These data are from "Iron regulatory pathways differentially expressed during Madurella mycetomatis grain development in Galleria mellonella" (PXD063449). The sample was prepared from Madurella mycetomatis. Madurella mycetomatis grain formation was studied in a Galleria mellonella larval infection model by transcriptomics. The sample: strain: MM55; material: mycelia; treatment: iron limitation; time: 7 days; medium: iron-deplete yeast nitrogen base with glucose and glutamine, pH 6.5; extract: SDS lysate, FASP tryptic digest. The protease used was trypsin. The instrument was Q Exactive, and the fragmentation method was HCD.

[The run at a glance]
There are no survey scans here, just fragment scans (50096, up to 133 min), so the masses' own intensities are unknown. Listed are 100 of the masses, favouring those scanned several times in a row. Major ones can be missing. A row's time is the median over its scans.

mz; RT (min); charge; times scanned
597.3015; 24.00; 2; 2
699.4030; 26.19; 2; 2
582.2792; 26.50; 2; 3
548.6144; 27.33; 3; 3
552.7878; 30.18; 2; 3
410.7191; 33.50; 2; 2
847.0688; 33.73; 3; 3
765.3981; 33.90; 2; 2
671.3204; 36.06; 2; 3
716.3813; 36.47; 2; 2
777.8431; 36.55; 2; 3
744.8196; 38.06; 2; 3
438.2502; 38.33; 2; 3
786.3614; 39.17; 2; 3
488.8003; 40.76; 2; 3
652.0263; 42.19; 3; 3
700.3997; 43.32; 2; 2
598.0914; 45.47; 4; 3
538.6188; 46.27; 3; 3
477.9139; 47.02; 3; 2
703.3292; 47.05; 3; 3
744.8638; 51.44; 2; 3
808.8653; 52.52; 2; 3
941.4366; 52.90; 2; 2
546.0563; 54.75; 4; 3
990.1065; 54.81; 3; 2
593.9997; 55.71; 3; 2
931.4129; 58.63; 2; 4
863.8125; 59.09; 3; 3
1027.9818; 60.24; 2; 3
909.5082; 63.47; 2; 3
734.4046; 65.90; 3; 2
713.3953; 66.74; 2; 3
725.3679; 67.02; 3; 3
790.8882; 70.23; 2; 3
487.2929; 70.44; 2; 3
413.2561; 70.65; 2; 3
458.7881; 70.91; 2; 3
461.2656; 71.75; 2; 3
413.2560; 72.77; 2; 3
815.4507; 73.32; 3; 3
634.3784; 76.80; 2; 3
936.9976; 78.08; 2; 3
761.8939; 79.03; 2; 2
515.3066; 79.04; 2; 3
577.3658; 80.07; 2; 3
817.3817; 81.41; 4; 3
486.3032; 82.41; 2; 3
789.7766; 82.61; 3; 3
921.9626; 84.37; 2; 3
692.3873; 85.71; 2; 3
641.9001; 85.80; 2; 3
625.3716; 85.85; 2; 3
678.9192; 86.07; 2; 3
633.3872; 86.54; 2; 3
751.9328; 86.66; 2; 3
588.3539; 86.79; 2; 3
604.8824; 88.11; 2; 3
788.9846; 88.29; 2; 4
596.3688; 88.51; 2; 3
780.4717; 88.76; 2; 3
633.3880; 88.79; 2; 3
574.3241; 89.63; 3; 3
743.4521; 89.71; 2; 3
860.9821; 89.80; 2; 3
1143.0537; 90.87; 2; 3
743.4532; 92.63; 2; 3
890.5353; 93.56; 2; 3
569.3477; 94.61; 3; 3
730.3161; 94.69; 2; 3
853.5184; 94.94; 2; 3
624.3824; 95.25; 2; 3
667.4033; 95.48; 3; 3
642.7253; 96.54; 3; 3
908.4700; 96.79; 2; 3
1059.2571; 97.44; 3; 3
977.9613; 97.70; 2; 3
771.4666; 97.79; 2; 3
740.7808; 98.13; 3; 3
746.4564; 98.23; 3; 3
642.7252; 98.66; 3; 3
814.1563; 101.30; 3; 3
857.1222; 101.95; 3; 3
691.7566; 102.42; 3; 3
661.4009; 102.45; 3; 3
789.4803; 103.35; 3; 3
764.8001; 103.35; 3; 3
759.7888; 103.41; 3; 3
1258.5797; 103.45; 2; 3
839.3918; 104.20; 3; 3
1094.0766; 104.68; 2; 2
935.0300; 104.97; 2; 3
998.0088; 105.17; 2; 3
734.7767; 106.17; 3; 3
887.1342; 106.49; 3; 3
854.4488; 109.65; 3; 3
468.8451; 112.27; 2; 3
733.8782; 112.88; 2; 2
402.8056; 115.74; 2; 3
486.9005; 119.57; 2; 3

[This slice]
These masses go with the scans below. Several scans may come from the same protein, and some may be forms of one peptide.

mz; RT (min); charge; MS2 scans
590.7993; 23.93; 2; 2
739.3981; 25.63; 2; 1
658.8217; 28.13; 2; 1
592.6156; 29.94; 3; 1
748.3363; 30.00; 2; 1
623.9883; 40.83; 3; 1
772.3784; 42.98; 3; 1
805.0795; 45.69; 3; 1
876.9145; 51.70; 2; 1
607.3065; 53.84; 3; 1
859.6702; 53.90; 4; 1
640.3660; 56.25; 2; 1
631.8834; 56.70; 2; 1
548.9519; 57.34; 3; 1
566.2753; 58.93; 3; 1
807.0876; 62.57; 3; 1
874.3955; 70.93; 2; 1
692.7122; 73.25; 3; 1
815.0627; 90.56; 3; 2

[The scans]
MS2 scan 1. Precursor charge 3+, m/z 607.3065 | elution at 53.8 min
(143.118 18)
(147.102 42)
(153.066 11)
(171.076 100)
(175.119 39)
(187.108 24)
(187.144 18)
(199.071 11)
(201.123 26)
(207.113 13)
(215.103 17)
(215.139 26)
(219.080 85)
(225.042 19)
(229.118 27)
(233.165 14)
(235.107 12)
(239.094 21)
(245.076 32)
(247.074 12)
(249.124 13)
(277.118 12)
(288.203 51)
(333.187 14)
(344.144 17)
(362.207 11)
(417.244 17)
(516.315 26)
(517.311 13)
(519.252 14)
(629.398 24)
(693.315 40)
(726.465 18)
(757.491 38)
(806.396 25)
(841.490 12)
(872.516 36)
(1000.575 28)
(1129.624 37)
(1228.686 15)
Explained peaks: 175.119 (y1) | 219.080 (a2) | 247.074 (b2) | 288.203 (y2) | 344.144 (int. EDV) | 417.244 (y3) | 516.315 (y4) | 629.398 (y5) | 757.491 (y6) | 872.516 (y7) | 1000.575 (y8) | 1129.624 (y9) | 1228.686 (y10)
Top candidate: DMEDVVEQDKLVEIR with an M+2 precursor
Match confidence: 99%
Source protein: FACT complex subunit (MMYC01_203260, A0A175W684)

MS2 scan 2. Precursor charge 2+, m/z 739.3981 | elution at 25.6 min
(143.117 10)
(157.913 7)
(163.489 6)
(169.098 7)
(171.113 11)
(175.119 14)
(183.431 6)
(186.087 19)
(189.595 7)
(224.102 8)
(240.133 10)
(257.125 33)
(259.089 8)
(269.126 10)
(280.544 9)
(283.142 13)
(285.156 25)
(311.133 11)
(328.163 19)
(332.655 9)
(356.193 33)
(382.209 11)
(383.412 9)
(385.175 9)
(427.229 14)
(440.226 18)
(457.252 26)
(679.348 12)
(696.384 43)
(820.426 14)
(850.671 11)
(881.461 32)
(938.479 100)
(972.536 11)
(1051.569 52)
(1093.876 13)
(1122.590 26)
Explained peaks: 143.117 (a2) | 169.098 (int. AP) | 171.113 (b2) | 175.119 (y1) | 186.087 (int. NA) | 240.133 (int. APA) | 257.125 (int. NAA) | 283.142 (int. GGAP) | 285.156 (b3) | 356.193 (b4) | 427.229 (b5) | 440.226 (y5-NH3) | 457.252 (y5) | 679.348 (y8-NH3) | 696.384 (y8) | 881.461 (y11) | 938.479 (y12) | 1051.569 (y13) | 1122.590 (y14)
Top candidate: AVNAALGGGAPAAPAGGR
Match confidence: 99%
Source protein: GTPase-activating protein GYP2 (MMYC01_208366, A0A175VUD5)

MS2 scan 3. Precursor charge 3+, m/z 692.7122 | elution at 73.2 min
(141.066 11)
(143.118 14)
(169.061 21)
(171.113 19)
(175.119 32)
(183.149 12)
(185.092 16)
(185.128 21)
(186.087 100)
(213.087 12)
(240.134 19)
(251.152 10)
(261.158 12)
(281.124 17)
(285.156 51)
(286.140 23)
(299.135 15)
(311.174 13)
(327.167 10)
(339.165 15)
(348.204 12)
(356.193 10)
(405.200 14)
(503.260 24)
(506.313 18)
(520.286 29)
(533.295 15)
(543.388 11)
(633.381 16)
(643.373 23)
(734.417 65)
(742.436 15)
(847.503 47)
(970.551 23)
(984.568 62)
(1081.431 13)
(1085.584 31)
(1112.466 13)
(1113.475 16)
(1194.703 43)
Explained peaks: 143.118 (int. VA-CO) | 169.061 (b2-NH3) | 171.113 (int. VA) | 175.119 (y1) | 185.092 (int. PS) | 185.128 (int. AL) | 186.087 (b2) | 213.087 (int. DP) | 251.152 (int. LH) | 281.124 (int. PSN-H2O) | 285.156 (b3) | 299.135 (int. PSN) | 339.165 (b4-NH3) | 348.204 (int. PLH) | 356.193 (b4) | 503.260 (y4-NH3) | 520.286 (y4) | 633.381 (y5) | 734.417 (y6) | 847.503 (y7) | 984.568 (y8) | 1194.703 (y10)
Top candidate: ANVALDPSNPLHITLPTFR
Match confidence: 99%
Source protein: GTPase-activating protein GYP2 (MMYC01_208366, A0A175VUD5)

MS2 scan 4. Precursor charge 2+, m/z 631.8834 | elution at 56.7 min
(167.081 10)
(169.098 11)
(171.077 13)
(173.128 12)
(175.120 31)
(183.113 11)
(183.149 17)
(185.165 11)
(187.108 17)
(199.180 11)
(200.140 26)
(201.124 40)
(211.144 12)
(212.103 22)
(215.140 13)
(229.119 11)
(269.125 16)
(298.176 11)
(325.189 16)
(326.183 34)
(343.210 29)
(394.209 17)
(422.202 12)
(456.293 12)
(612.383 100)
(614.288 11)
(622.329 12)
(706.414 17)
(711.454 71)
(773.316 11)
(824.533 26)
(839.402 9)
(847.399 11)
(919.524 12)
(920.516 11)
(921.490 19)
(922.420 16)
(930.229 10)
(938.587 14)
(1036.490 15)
Explained peaks: 169.098 (int. PA) | 175.120 (y1) | 183.149 (int. IP-CO) | 200.140 (a3) | 211.144 (int. IP) | 212.103 (int. PN) | 269.125 (int. GPN) | 325.189 (b4) | 326.183 (y3-NH3) | 343.210 (y3) | 422.202 (b5-NH3) | 456.293 (y4) | 612.383 (y6) | 711.454 (y7) | 824.533 (y8) | 938.587 (y9)
Top candidate: GLGPNLVGVIPAR
Match confidence: 99%
Source protein: Mitochondrial carrier protein RIM2 (MMYC01_206384, A0A175W0Z3)

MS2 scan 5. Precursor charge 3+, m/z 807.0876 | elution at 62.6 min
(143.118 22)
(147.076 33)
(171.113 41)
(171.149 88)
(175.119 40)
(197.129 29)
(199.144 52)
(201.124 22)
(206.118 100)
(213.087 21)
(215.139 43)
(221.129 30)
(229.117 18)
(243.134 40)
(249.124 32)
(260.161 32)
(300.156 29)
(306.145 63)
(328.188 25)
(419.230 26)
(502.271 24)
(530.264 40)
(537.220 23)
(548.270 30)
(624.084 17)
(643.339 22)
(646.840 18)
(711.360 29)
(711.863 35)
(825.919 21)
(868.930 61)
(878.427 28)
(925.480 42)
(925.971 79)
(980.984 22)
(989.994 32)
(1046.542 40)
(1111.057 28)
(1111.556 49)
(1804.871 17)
Explained peaks: 171.149 (a2) | 175.119 (y1) | 199.144 (b2) | 328.188 (b3) | 646.840 (y10²⁺) | 711.360 (y11²⁺) | 711.863 (y11²⁺ isotope) | 868.930 (y14²⁺) | 925.480 (y15²⁺) | 980.984 (y16-H2O²⁺) | 989.994 (y16²⁺) | 1046.542 (y17²⁺) | 1111.057 (y18²⁺) | 1111.556 (y18²⁺ isotope)
Top candidate: VVELEISLDETREQYNNVLR
Match confidence: 90%
Source protein: Kinesin-like protein (MMYC01_200124, A0A150ASK8)

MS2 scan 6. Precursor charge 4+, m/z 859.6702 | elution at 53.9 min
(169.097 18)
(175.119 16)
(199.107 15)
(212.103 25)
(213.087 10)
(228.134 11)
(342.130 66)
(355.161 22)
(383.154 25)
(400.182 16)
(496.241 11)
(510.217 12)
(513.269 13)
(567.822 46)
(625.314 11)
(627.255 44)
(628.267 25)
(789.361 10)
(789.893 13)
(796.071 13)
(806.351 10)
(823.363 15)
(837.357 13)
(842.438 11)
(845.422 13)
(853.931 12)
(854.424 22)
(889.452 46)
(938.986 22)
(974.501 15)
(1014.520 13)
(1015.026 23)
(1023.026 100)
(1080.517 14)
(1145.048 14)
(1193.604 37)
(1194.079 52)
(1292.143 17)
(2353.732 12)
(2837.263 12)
Explained peaks: 169.097 (int. PA) | 175.119 (y1) | 212.103 (int. NP) | 213.087 (int. DP) | 228.134 (b2) | 342.130 (int. PED) | 400.182 (int. AQEA) | 567.822 (y9²⁺) | 625.314 (b5) | 627.255 (int. PNWND) | 789.893 (y13²⁺) | 796.071 (y21³⁺) | 837.357 (b7-NH3) | 845.422 (y14-NH3²⁺) | 853.931 (y14²⁺) | 889.452 (y15²⁺) | 938.986 (y16²⁺) | 974.501 (y17²⁺) | 1014.520 (y18-NH3²⁺) | 1015.026 (y18-NH3²⁺ isotope) | 1023.026 (y18²⁺) | 1080.517 (y19²⁺) | 1145.048 (y20²⁺) | 1193.604 (y21²⁺)
Top candidate: LNPNWNDPVPEDPAVAQEAEDKRFELASQR
Match confidence: 90%
Source protein: Uncharacterized protein (MMYC01_205783, A0A175W2B6)

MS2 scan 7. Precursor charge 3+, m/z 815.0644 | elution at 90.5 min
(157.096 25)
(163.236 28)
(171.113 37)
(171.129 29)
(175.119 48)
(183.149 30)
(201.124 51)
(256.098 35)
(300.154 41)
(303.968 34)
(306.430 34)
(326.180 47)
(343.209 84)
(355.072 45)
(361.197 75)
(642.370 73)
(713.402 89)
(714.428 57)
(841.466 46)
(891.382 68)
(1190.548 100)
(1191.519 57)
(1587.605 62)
Explained peaks: 171.113 (b2) | 175.119 (y1) | 300.154 (b3) | 326.180 (y3-NH3) | 343.209 (y3) | 642.370 (y5) | 713.402 (y6) | 841.466 (y7) | 1190.548 (b10)
Top candidate: IGEEFDRDLDYFTQAWLPAR with an M+1 precursor
Match confidence: 90%
Source protein: Uncharacterized protein (MMYC01_205783, A0A175W2B6)

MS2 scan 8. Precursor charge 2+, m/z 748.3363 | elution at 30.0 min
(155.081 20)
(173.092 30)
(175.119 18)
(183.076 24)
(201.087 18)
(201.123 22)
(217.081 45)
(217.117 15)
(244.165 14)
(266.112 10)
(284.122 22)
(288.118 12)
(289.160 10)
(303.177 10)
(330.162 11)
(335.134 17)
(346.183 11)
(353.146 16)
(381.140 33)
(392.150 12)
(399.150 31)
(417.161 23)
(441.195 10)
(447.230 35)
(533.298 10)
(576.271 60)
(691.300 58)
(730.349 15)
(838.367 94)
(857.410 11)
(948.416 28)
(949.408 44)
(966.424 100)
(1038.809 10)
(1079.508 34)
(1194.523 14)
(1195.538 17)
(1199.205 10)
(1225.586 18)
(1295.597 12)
Explained peaks: 173.092 (a2) | 175.119 (y1) | 183.076 (b2-H2O) | 201.087 (b2) | 217.081 (int. TD) | 284.122 (b3-H2O) | 288.118 (int. ATD) | 289.160 (y2) | 346.183 (y3) | 399.150 (b4-H2O) | 417.161 (b4) | 447.230 (y4) | 576.271 (y5) | 691.300 (y6) | 838.367 (y7) | 948.416 (y8-H2O) | 949.408 (y8-NH3) | 966.424 (y8) | 1079.508 (y9)
Top candidate: EATDIQFDETGNR
Match confidence: 99%
Source protein: FACT complex subunit (MMYC01_203260, A0A175W684)

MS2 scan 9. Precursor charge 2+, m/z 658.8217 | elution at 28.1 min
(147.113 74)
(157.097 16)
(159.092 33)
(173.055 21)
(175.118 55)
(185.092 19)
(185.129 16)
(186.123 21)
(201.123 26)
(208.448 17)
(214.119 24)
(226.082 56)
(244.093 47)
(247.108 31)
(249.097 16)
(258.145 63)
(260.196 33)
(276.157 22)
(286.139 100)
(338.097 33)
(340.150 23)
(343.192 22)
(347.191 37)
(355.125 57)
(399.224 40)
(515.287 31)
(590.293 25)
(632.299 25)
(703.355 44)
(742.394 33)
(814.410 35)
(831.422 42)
Explained peaks: 147.113 (y1) | 185.129 (int. LA) | 226.082 (b2-H2O) | 244.093 (b2) | 258.145 (y2-H2O) | 276.157 (y2) | 347.191 (y3) | 355.125 (b3-H2O) | 703.355 (y6) | 814.410 (y7-NH3) | 831.422 (y7)
Top candidate: ENELQDQLAEK
Match confidence: 99%
Source protein: Kinesin-like protein (MMYC01_200124, A0A150ASK8)

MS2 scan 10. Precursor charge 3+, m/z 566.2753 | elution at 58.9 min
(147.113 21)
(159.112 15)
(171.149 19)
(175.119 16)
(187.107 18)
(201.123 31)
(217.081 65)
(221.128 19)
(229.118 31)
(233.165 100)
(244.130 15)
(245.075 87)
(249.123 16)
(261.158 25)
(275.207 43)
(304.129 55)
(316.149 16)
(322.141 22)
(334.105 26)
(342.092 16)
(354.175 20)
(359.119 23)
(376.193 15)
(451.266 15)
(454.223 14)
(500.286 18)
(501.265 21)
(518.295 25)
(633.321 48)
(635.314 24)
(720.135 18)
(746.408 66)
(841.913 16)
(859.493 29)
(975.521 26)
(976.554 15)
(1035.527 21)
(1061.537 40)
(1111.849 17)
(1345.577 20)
Explained peaks: 147.113 (y1) | 187.107 (y3-NH3²⁺) | 201.123 (int. LD-CO) | 217.081 (int. DE-CO) | 229.118 (int. LD) | 233.165 (a2) | 244.130 (int. DK) | 245.075 (int. DE) | 261.158 (b2) | 275.207 (y2) | 316.149 (int. SDI) | 334.105 (int. MSD) | 359.119 (int. DQD) | 376.193 (b3) | 500.286 (y4-H2O) | 501.265 (y4-NH3) | 518.295 (y4) | 633.321 (y5) | 746.408 (y6) | 859.493 (y7) | 1061.537 (y9)
Top candidate: FLDEMSDILDQDKK
Match confidence: 99%
Source protein: FACT complex subunit (MMYC01_203260, A0A175W684)

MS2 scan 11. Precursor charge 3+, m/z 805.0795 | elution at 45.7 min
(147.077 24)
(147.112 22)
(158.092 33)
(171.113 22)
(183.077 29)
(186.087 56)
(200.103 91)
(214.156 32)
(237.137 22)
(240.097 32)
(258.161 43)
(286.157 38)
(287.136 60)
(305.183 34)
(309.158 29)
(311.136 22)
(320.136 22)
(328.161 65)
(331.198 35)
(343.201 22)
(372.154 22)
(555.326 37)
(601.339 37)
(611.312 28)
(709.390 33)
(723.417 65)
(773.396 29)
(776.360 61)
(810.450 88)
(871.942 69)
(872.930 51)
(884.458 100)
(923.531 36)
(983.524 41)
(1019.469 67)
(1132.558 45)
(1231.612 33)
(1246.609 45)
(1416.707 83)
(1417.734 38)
Explained peaks: 147.112 (y1) | 183.077 (b2-NH3) | 200.103 (b2) | 287.136 (int. TQG) | 311.136 (b3-NH3) | 328.161 (b3) | 331.198 (y3) | 601.339 (y5) | 611.312 (int. PTQGLN) | 871.942 (y16²⁺) | 1019.469 (y9) | 1132.558 (y10) | 1246.609 (y11) | 1416.707 (y13)
Top candidate: AQQLLDPTQGLNLSESDRNPSK with an M+2 precursor
Match confidence: 90%
Source protein: GTPase-activating protein GYP2 (MMYC01_208366, A0A175VUD5)

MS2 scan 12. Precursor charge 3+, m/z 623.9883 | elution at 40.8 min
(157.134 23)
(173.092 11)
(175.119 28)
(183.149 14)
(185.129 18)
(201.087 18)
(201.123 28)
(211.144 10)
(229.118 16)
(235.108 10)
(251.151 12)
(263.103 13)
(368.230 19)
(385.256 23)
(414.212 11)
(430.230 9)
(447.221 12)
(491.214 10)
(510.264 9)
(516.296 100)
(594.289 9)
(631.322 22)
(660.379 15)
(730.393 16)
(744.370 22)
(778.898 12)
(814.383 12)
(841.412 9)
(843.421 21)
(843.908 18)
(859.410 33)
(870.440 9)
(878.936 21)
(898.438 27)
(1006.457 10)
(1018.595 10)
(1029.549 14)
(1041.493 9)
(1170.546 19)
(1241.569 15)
Explained peaks: 157.134 (a2) | 173.092 (int. AE-CO) | 175.119 (y1) | 183.149 (int. PL-CO) | 185.129 (b2) | 201.087 (int. AE) | 201.123 (int. EV-CO) | 211.144 (int. PL) | 229.118 (int. EV) | 368.230 (y3-NH3) | 385.256 (y3) | 414.212 (int. EAGR) | 516.296 (y4) | 631.322 (y5) | 730.393 (y6) | 778.898 (y14²⁺) | 841.412 (b8) | 843.421 (y15²⁺) | 870.440 (a9) | 878.936 (y16²⁺) | 898.438 (b9) | 1029.549 (y9)
Top candidate: IAEAGRNEGIEVDMPLR
Match confidence: 99%
Source protein: FACT complex subunit (MMYC01_203260, A0A175W684)

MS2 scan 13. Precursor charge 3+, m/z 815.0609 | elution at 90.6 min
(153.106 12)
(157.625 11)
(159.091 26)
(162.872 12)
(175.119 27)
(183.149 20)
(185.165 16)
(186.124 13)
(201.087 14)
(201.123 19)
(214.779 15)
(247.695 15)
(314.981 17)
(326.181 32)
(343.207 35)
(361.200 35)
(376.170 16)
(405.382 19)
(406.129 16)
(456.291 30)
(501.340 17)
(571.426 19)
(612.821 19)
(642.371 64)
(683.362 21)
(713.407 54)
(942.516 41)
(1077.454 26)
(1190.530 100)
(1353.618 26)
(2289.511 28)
Explained peaks: 159.091 (Imm-W) | 175.119 (y1) | 326.181 (y3-NH3) | 343.207 (y3) | 456.291 (y4) | 642.371 (y5) | 713.407 (y6) | 942.516 (y8) | 1190.530 (b10)
Top candidate: IGEEFDRDLDYFTQAWLPAR with an M+1 precursor
Match confidence: 90%
Source protein: Uncharacterized protein (MMYC01_205783, A0A175W2B6)

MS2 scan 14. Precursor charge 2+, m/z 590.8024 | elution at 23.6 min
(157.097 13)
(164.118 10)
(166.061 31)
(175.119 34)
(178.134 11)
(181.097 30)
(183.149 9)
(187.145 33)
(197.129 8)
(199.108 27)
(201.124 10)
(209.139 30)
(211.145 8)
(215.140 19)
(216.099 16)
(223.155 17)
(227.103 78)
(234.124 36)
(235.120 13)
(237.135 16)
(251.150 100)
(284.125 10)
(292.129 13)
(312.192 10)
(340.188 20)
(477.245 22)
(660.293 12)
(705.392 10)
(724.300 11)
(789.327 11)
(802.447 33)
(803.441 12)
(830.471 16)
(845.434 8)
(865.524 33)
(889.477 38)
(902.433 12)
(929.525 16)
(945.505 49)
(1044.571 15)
Explained peaks: 175.119 (y1) | 292.129 (b2) | 705.392 (y6) | 802.447 (y7) | 889.477 (y8)
Top candidate: YQSPLSTTQR
Match confidence: 90%
Source protein: FACT complex subunit (MMYC01_203260, A0A175W684)

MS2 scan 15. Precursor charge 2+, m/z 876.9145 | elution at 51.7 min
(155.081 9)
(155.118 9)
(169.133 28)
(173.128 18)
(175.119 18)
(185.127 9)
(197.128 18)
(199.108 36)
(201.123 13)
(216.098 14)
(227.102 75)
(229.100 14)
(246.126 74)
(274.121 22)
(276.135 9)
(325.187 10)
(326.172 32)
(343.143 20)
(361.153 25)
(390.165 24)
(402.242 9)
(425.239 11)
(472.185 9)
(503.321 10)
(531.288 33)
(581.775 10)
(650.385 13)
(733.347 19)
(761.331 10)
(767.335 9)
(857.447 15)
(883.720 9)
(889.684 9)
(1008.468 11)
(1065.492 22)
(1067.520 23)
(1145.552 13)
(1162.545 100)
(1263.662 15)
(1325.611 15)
Explained peaks: 173.128 (a2) | 175.119 (y1) | 201.123 (b2) | 390.165 (int. PEY) | 402.242 (y4) | 531.288 (y5) | 581.775 (y11²⁺) | 733.347 (y7) | 1008.468 (y9) | 1065.492 (y10) | 1162.545 (y11) | 1325.611 (y12)
Top candidate: SLPEYPGFQSDEGIGR with an M+1 precursor
Match confidence: 99%
Source protein: GTPase-activating protein GYP2 (MMYC01_208366, A0A175VUD5)

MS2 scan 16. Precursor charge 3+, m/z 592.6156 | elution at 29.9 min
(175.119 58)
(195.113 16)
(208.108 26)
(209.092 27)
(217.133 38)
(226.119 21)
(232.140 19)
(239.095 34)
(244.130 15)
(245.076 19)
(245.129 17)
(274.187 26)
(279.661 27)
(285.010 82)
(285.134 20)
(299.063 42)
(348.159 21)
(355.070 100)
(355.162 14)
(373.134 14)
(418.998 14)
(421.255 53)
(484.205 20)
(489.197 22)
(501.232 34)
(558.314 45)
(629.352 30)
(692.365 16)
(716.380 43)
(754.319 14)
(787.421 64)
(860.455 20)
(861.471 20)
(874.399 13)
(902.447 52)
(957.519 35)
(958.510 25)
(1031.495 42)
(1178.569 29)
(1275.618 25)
Explained peaks: 175.119 (y1) | 217.133 (int. PF-CO) | 226.119 (b2-H2O) | 244.130 (b2) | 245.076 (int. DE) | 245.129 (int. PF) | 274.187 (y2) | 279.661 (y4²⁺) | 285.134 (int. HF) | 355.162 (b3-H2O) | 373.134 (int. DEQ) | 421.255 (y3) | 484.205 (b4-NH3) | 489.197 (int. PFED) | 501.232 (b4) | 558.314 (y4) | 629.352 (y5) | 716.380 (y6) | 787.421 (y7) | 874.399 (b7) | 902.447 (y8) | 1031.495 (y9) | 1178.569 (y10) | 1275.618 (y11)
Top candidate: KDEQPFEDASAHFVR
Match confidence: 99%
Source protein: FACT complex subunit (MMYC01_203260, A0A175W684)

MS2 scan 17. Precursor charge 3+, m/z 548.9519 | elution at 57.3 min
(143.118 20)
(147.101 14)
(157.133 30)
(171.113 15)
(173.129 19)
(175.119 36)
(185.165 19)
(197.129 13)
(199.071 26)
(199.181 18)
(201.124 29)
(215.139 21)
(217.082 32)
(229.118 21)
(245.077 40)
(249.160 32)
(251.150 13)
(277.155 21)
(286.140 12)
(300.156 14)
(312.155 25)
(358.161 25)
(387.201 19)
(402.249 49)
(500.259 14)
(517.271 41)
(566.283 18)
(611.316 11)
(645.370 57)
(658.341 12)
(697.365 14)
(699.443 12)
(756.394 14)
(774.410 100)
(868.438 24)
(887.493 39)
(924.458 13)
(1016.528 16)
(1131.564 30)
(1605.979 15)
Explained peaks: 173.129 (int. SL-CO) | 175.119 (y1) | 199.071 (b2-H2O) | 201.124 (int. SL) | 217.082 (b2) | 229.118 (int. ID) | 245.077 (int. DE) | 300.156 (int. AID) | 312.155 (b3-H2O) | 358.161 (int. IDE) | 402.249 (y3) | 500.259 (y8-NH3²⁺) | 517.271 (y4) | 566.283 (y9²⁺) | 645.370 (y5) | 658.341 (y11²⁺) | 756.394 (y6-H2O) | 774.410 (y6) | 887.493 (y7) | 1016.528 (y8) | 1131.564 (y9)
Top candidate: ESLAIDEIEKDLNR
Match confidence: 99%
Source protein: GTPase-activating protein GYP2 (MMYC01_208366, A0A175VUD5)

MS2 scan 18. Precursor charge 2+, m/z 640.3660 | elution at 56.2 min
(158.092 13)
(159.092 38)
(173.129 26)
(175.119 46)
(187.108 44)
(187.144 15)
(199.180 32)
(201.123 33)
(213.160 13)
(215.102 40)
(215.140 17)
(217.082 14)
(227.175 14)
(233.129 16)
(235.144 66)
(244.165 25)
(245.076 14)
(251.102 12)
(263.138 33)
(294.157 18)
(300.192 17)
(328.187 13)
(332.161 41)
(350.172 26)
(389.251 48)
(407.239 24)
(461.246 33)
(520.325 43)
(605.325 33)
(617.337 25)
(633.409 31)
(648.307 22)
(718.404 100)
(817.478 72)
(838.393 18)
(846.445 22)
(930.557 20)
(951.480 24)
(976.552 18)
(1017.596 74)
Explained peaks: 158.092 (y1-NH3) | 173.129 (int. SL-CO) | 175.119 (y1) | 187.144 (int. LT-CO) | 201.123 (int. SL) | 213.160 (int. LV) | 215.140 (int. LT) | 217.082 (int. TD) | 235.144 (a2) | 251.102 (int. YS) | 263.138 (b2) | 294.157 (y5-H2O²⁺) | 300.192 (int. SLV) | 332.161 (b3-H2O) | 350.172 (b3) | 389.251 (y3) | 605.325 (y5) | 718.404 (y6) | 817.478 (y7) | 930.557 (y8) | 1017.596 (y9)
Top candidate: VYSLVLTDTIR
Match confidence: 99%
Source protein: FACT complex subunit (MMYC01_203260, A0A175W684)

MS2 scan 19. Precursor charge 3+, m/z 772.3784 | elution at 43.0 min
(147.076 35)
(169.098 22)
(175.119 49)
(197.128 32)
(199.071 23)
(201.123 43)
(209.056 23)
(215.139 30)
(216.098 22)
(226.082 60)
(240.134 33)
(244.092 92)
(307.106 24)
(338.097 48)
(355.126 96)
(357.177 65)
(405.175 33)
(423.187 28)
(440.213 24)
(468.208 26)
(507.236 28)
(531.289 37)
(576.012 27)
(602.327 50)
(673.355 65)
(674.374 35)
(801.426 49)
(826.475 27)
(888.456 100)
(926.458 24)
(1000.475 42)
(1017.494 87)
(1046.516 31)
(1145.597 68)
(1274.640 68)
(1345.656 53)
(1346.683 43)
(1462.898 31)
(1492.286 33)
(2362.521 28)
Against scan 9, this peptide measures about 998.48 Da heavier. Recurring here: that scan's b2. Shifted by that mass: scan 9's y1 to 1145.597 (y10 here), y2 to 1274.640 (y11 here), y3 to 1345.656 (y12 here).
Explained peaks: 175.119 (y1) | 216.098 (a2) | 226.082 (b2-H2O) | 244.092 (b2) | 355.126 (b3-H2O) | 357.177 (int. NEL) | 468.208 (b4-H2O) | 531.289 (y4) | 602.327 (y5) | 673.355 (y6) | 801.426 (y7) | 888.456 (y8) | 1000.475 (y9-NH3) | 1017.494 (y9) | 1145.597 (y10) | 1274.640 (y11) | 1345.656 (y12)
Top candidate: ENELQDQLAEKESQAANIER
Match confidence: 99%
Source protein: Kinesin-like protein (MMYC01_200124, A0A150ASK8)

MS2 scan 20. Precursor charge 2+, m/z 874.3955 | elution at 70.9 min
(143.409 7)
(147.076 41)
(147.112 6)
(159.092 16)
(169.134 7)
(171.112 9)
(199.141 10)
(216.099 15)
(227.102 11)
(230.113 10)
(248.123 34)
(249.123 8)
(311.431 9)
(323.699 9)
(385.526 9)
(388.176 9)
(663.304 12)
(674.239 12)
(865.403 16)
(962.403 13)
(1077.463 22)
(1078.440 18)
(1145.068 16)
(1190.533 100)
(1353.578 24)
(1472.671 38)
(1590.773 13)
Explained peaks: 147.076 (y1) | 171.112 (b2) | 230.113 (y2-H2O) | 248.123 (y2) | 249.123 (int. FT) | 962.403 (b8) | 1190.533 (b10) | 1353.578 (b11)
Top candidate: IGEEFDRDLDYFTQ
Match confidence: 90%
Source protein: Uncharacterized protein (MMYC01_205783, A0A175W2B6)

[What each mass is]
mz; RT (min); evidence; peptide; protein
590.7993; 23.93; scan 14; YQSPLSTTQR; FACT complex subunit (A0A175W684)
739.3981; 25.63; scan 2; AVNAALGGGAPAAPAGGR; GTPase-activating protein GYP2 (A0A175VUD5)
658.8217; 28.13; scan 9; ENELQDQLAEK; Kinesin-like protein (A0A150ASK8)
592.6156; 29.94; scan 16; KDEQPFEDASAHFVR; FACT complex subunit (A0A175W684)
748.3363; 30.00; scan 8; EATDIQFDETGNR; FACT complex subunit (A0A175W684)
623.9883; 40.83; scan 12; IAEAGRNEGIEVDMPLR; FACT complex subunit (A0A175W684)
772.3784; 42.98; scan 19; ENELQDQLAEKESQAANIER; Kinesin-like protein (A0A150ASK8)
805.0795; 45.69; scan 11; AQQLLDPTQGLNLSESDRNPSK with an M+2 precursor; GTPase-activating protein GYP2 (A0A175VUD5)
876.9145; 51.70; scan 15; SLPEYPGFQSDEGIGR with an M+1 precursor; GTPase-activating protein GYP2 (A0A175VUD5)
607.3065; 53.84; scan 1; DMEDVVEQDKLVEIR with an M+2 precursor; FACT complex subunit (A0A175W684)
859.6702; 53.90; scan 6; LNPNWNDPVPEDPAVAQEAEDKRFELASQR; Uncharacterized protein (A0A175W2B6)
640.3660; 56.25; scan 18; VYSLVLTDTIR; FACT complex subunit (A0A175W684)
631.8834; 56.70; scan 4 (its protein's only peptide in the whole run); GLGPNLVGVIPAR; Mitochondrial carrier protein RIM2 (A0A175W0Z3) (rests on one peptide)
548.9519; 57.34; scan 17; ESLAIDEIEKDLNR; GTPase-activating protein GYP2 (A0A175VUD5)
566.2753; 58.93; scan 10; FLDEMSDILDQDKK; FACT complex subunit (A0A175W684)
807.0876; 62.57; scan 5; VVELEISLDETREQYNNVLR; Kinesin-like protein (A0A150ASK8)
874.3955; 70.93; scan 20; IGEEFDRDLDYFTQ; Uncharacterized protein (A0A175W2B6)
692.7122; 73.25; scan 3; ANVALDPSNPLHITLPTFR; GTPase-activating protein GYP2 (A0A175VUD5)
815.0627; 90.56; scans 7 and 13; IGEEFDRDLDYFTQAWLPAR with an M+1 precursor; Uncharacterized protein (A0A175W2B6)

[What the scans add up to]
- Scans 1, 8, 10, 12, 14, 16 and 18: 7 peptides of FACT complex subunit (MMYC01_203260, A0A175W684). These scans cover residues 198-211, 410-420, 600-614, 649-663, 697-706, 753-765 and 801-817 of its 1031 residues.
- Scans 2, 3, 11, 15 and 17: 5 peptides of GTPase-activating protein GYP2 (MMYC01_208366, A0A175VUD5). These scans cover residues 11-32, 316-345, 935-953 and 992-1009 of its 1144 residues.
- Scans 5, 9 and 19: 3 peptides of Kinesin-like protein (MMYC01_200124, A0A150ASK8). These scans cover residues 445-464 and 742-761 of its 908 residues.
- Scans 6, 7, 13 and 20: 3 peptides of Uncharacterized protein (MMYC01_205783, A0A175W2B6). These scans cover residues 177-226 of its 354 residues.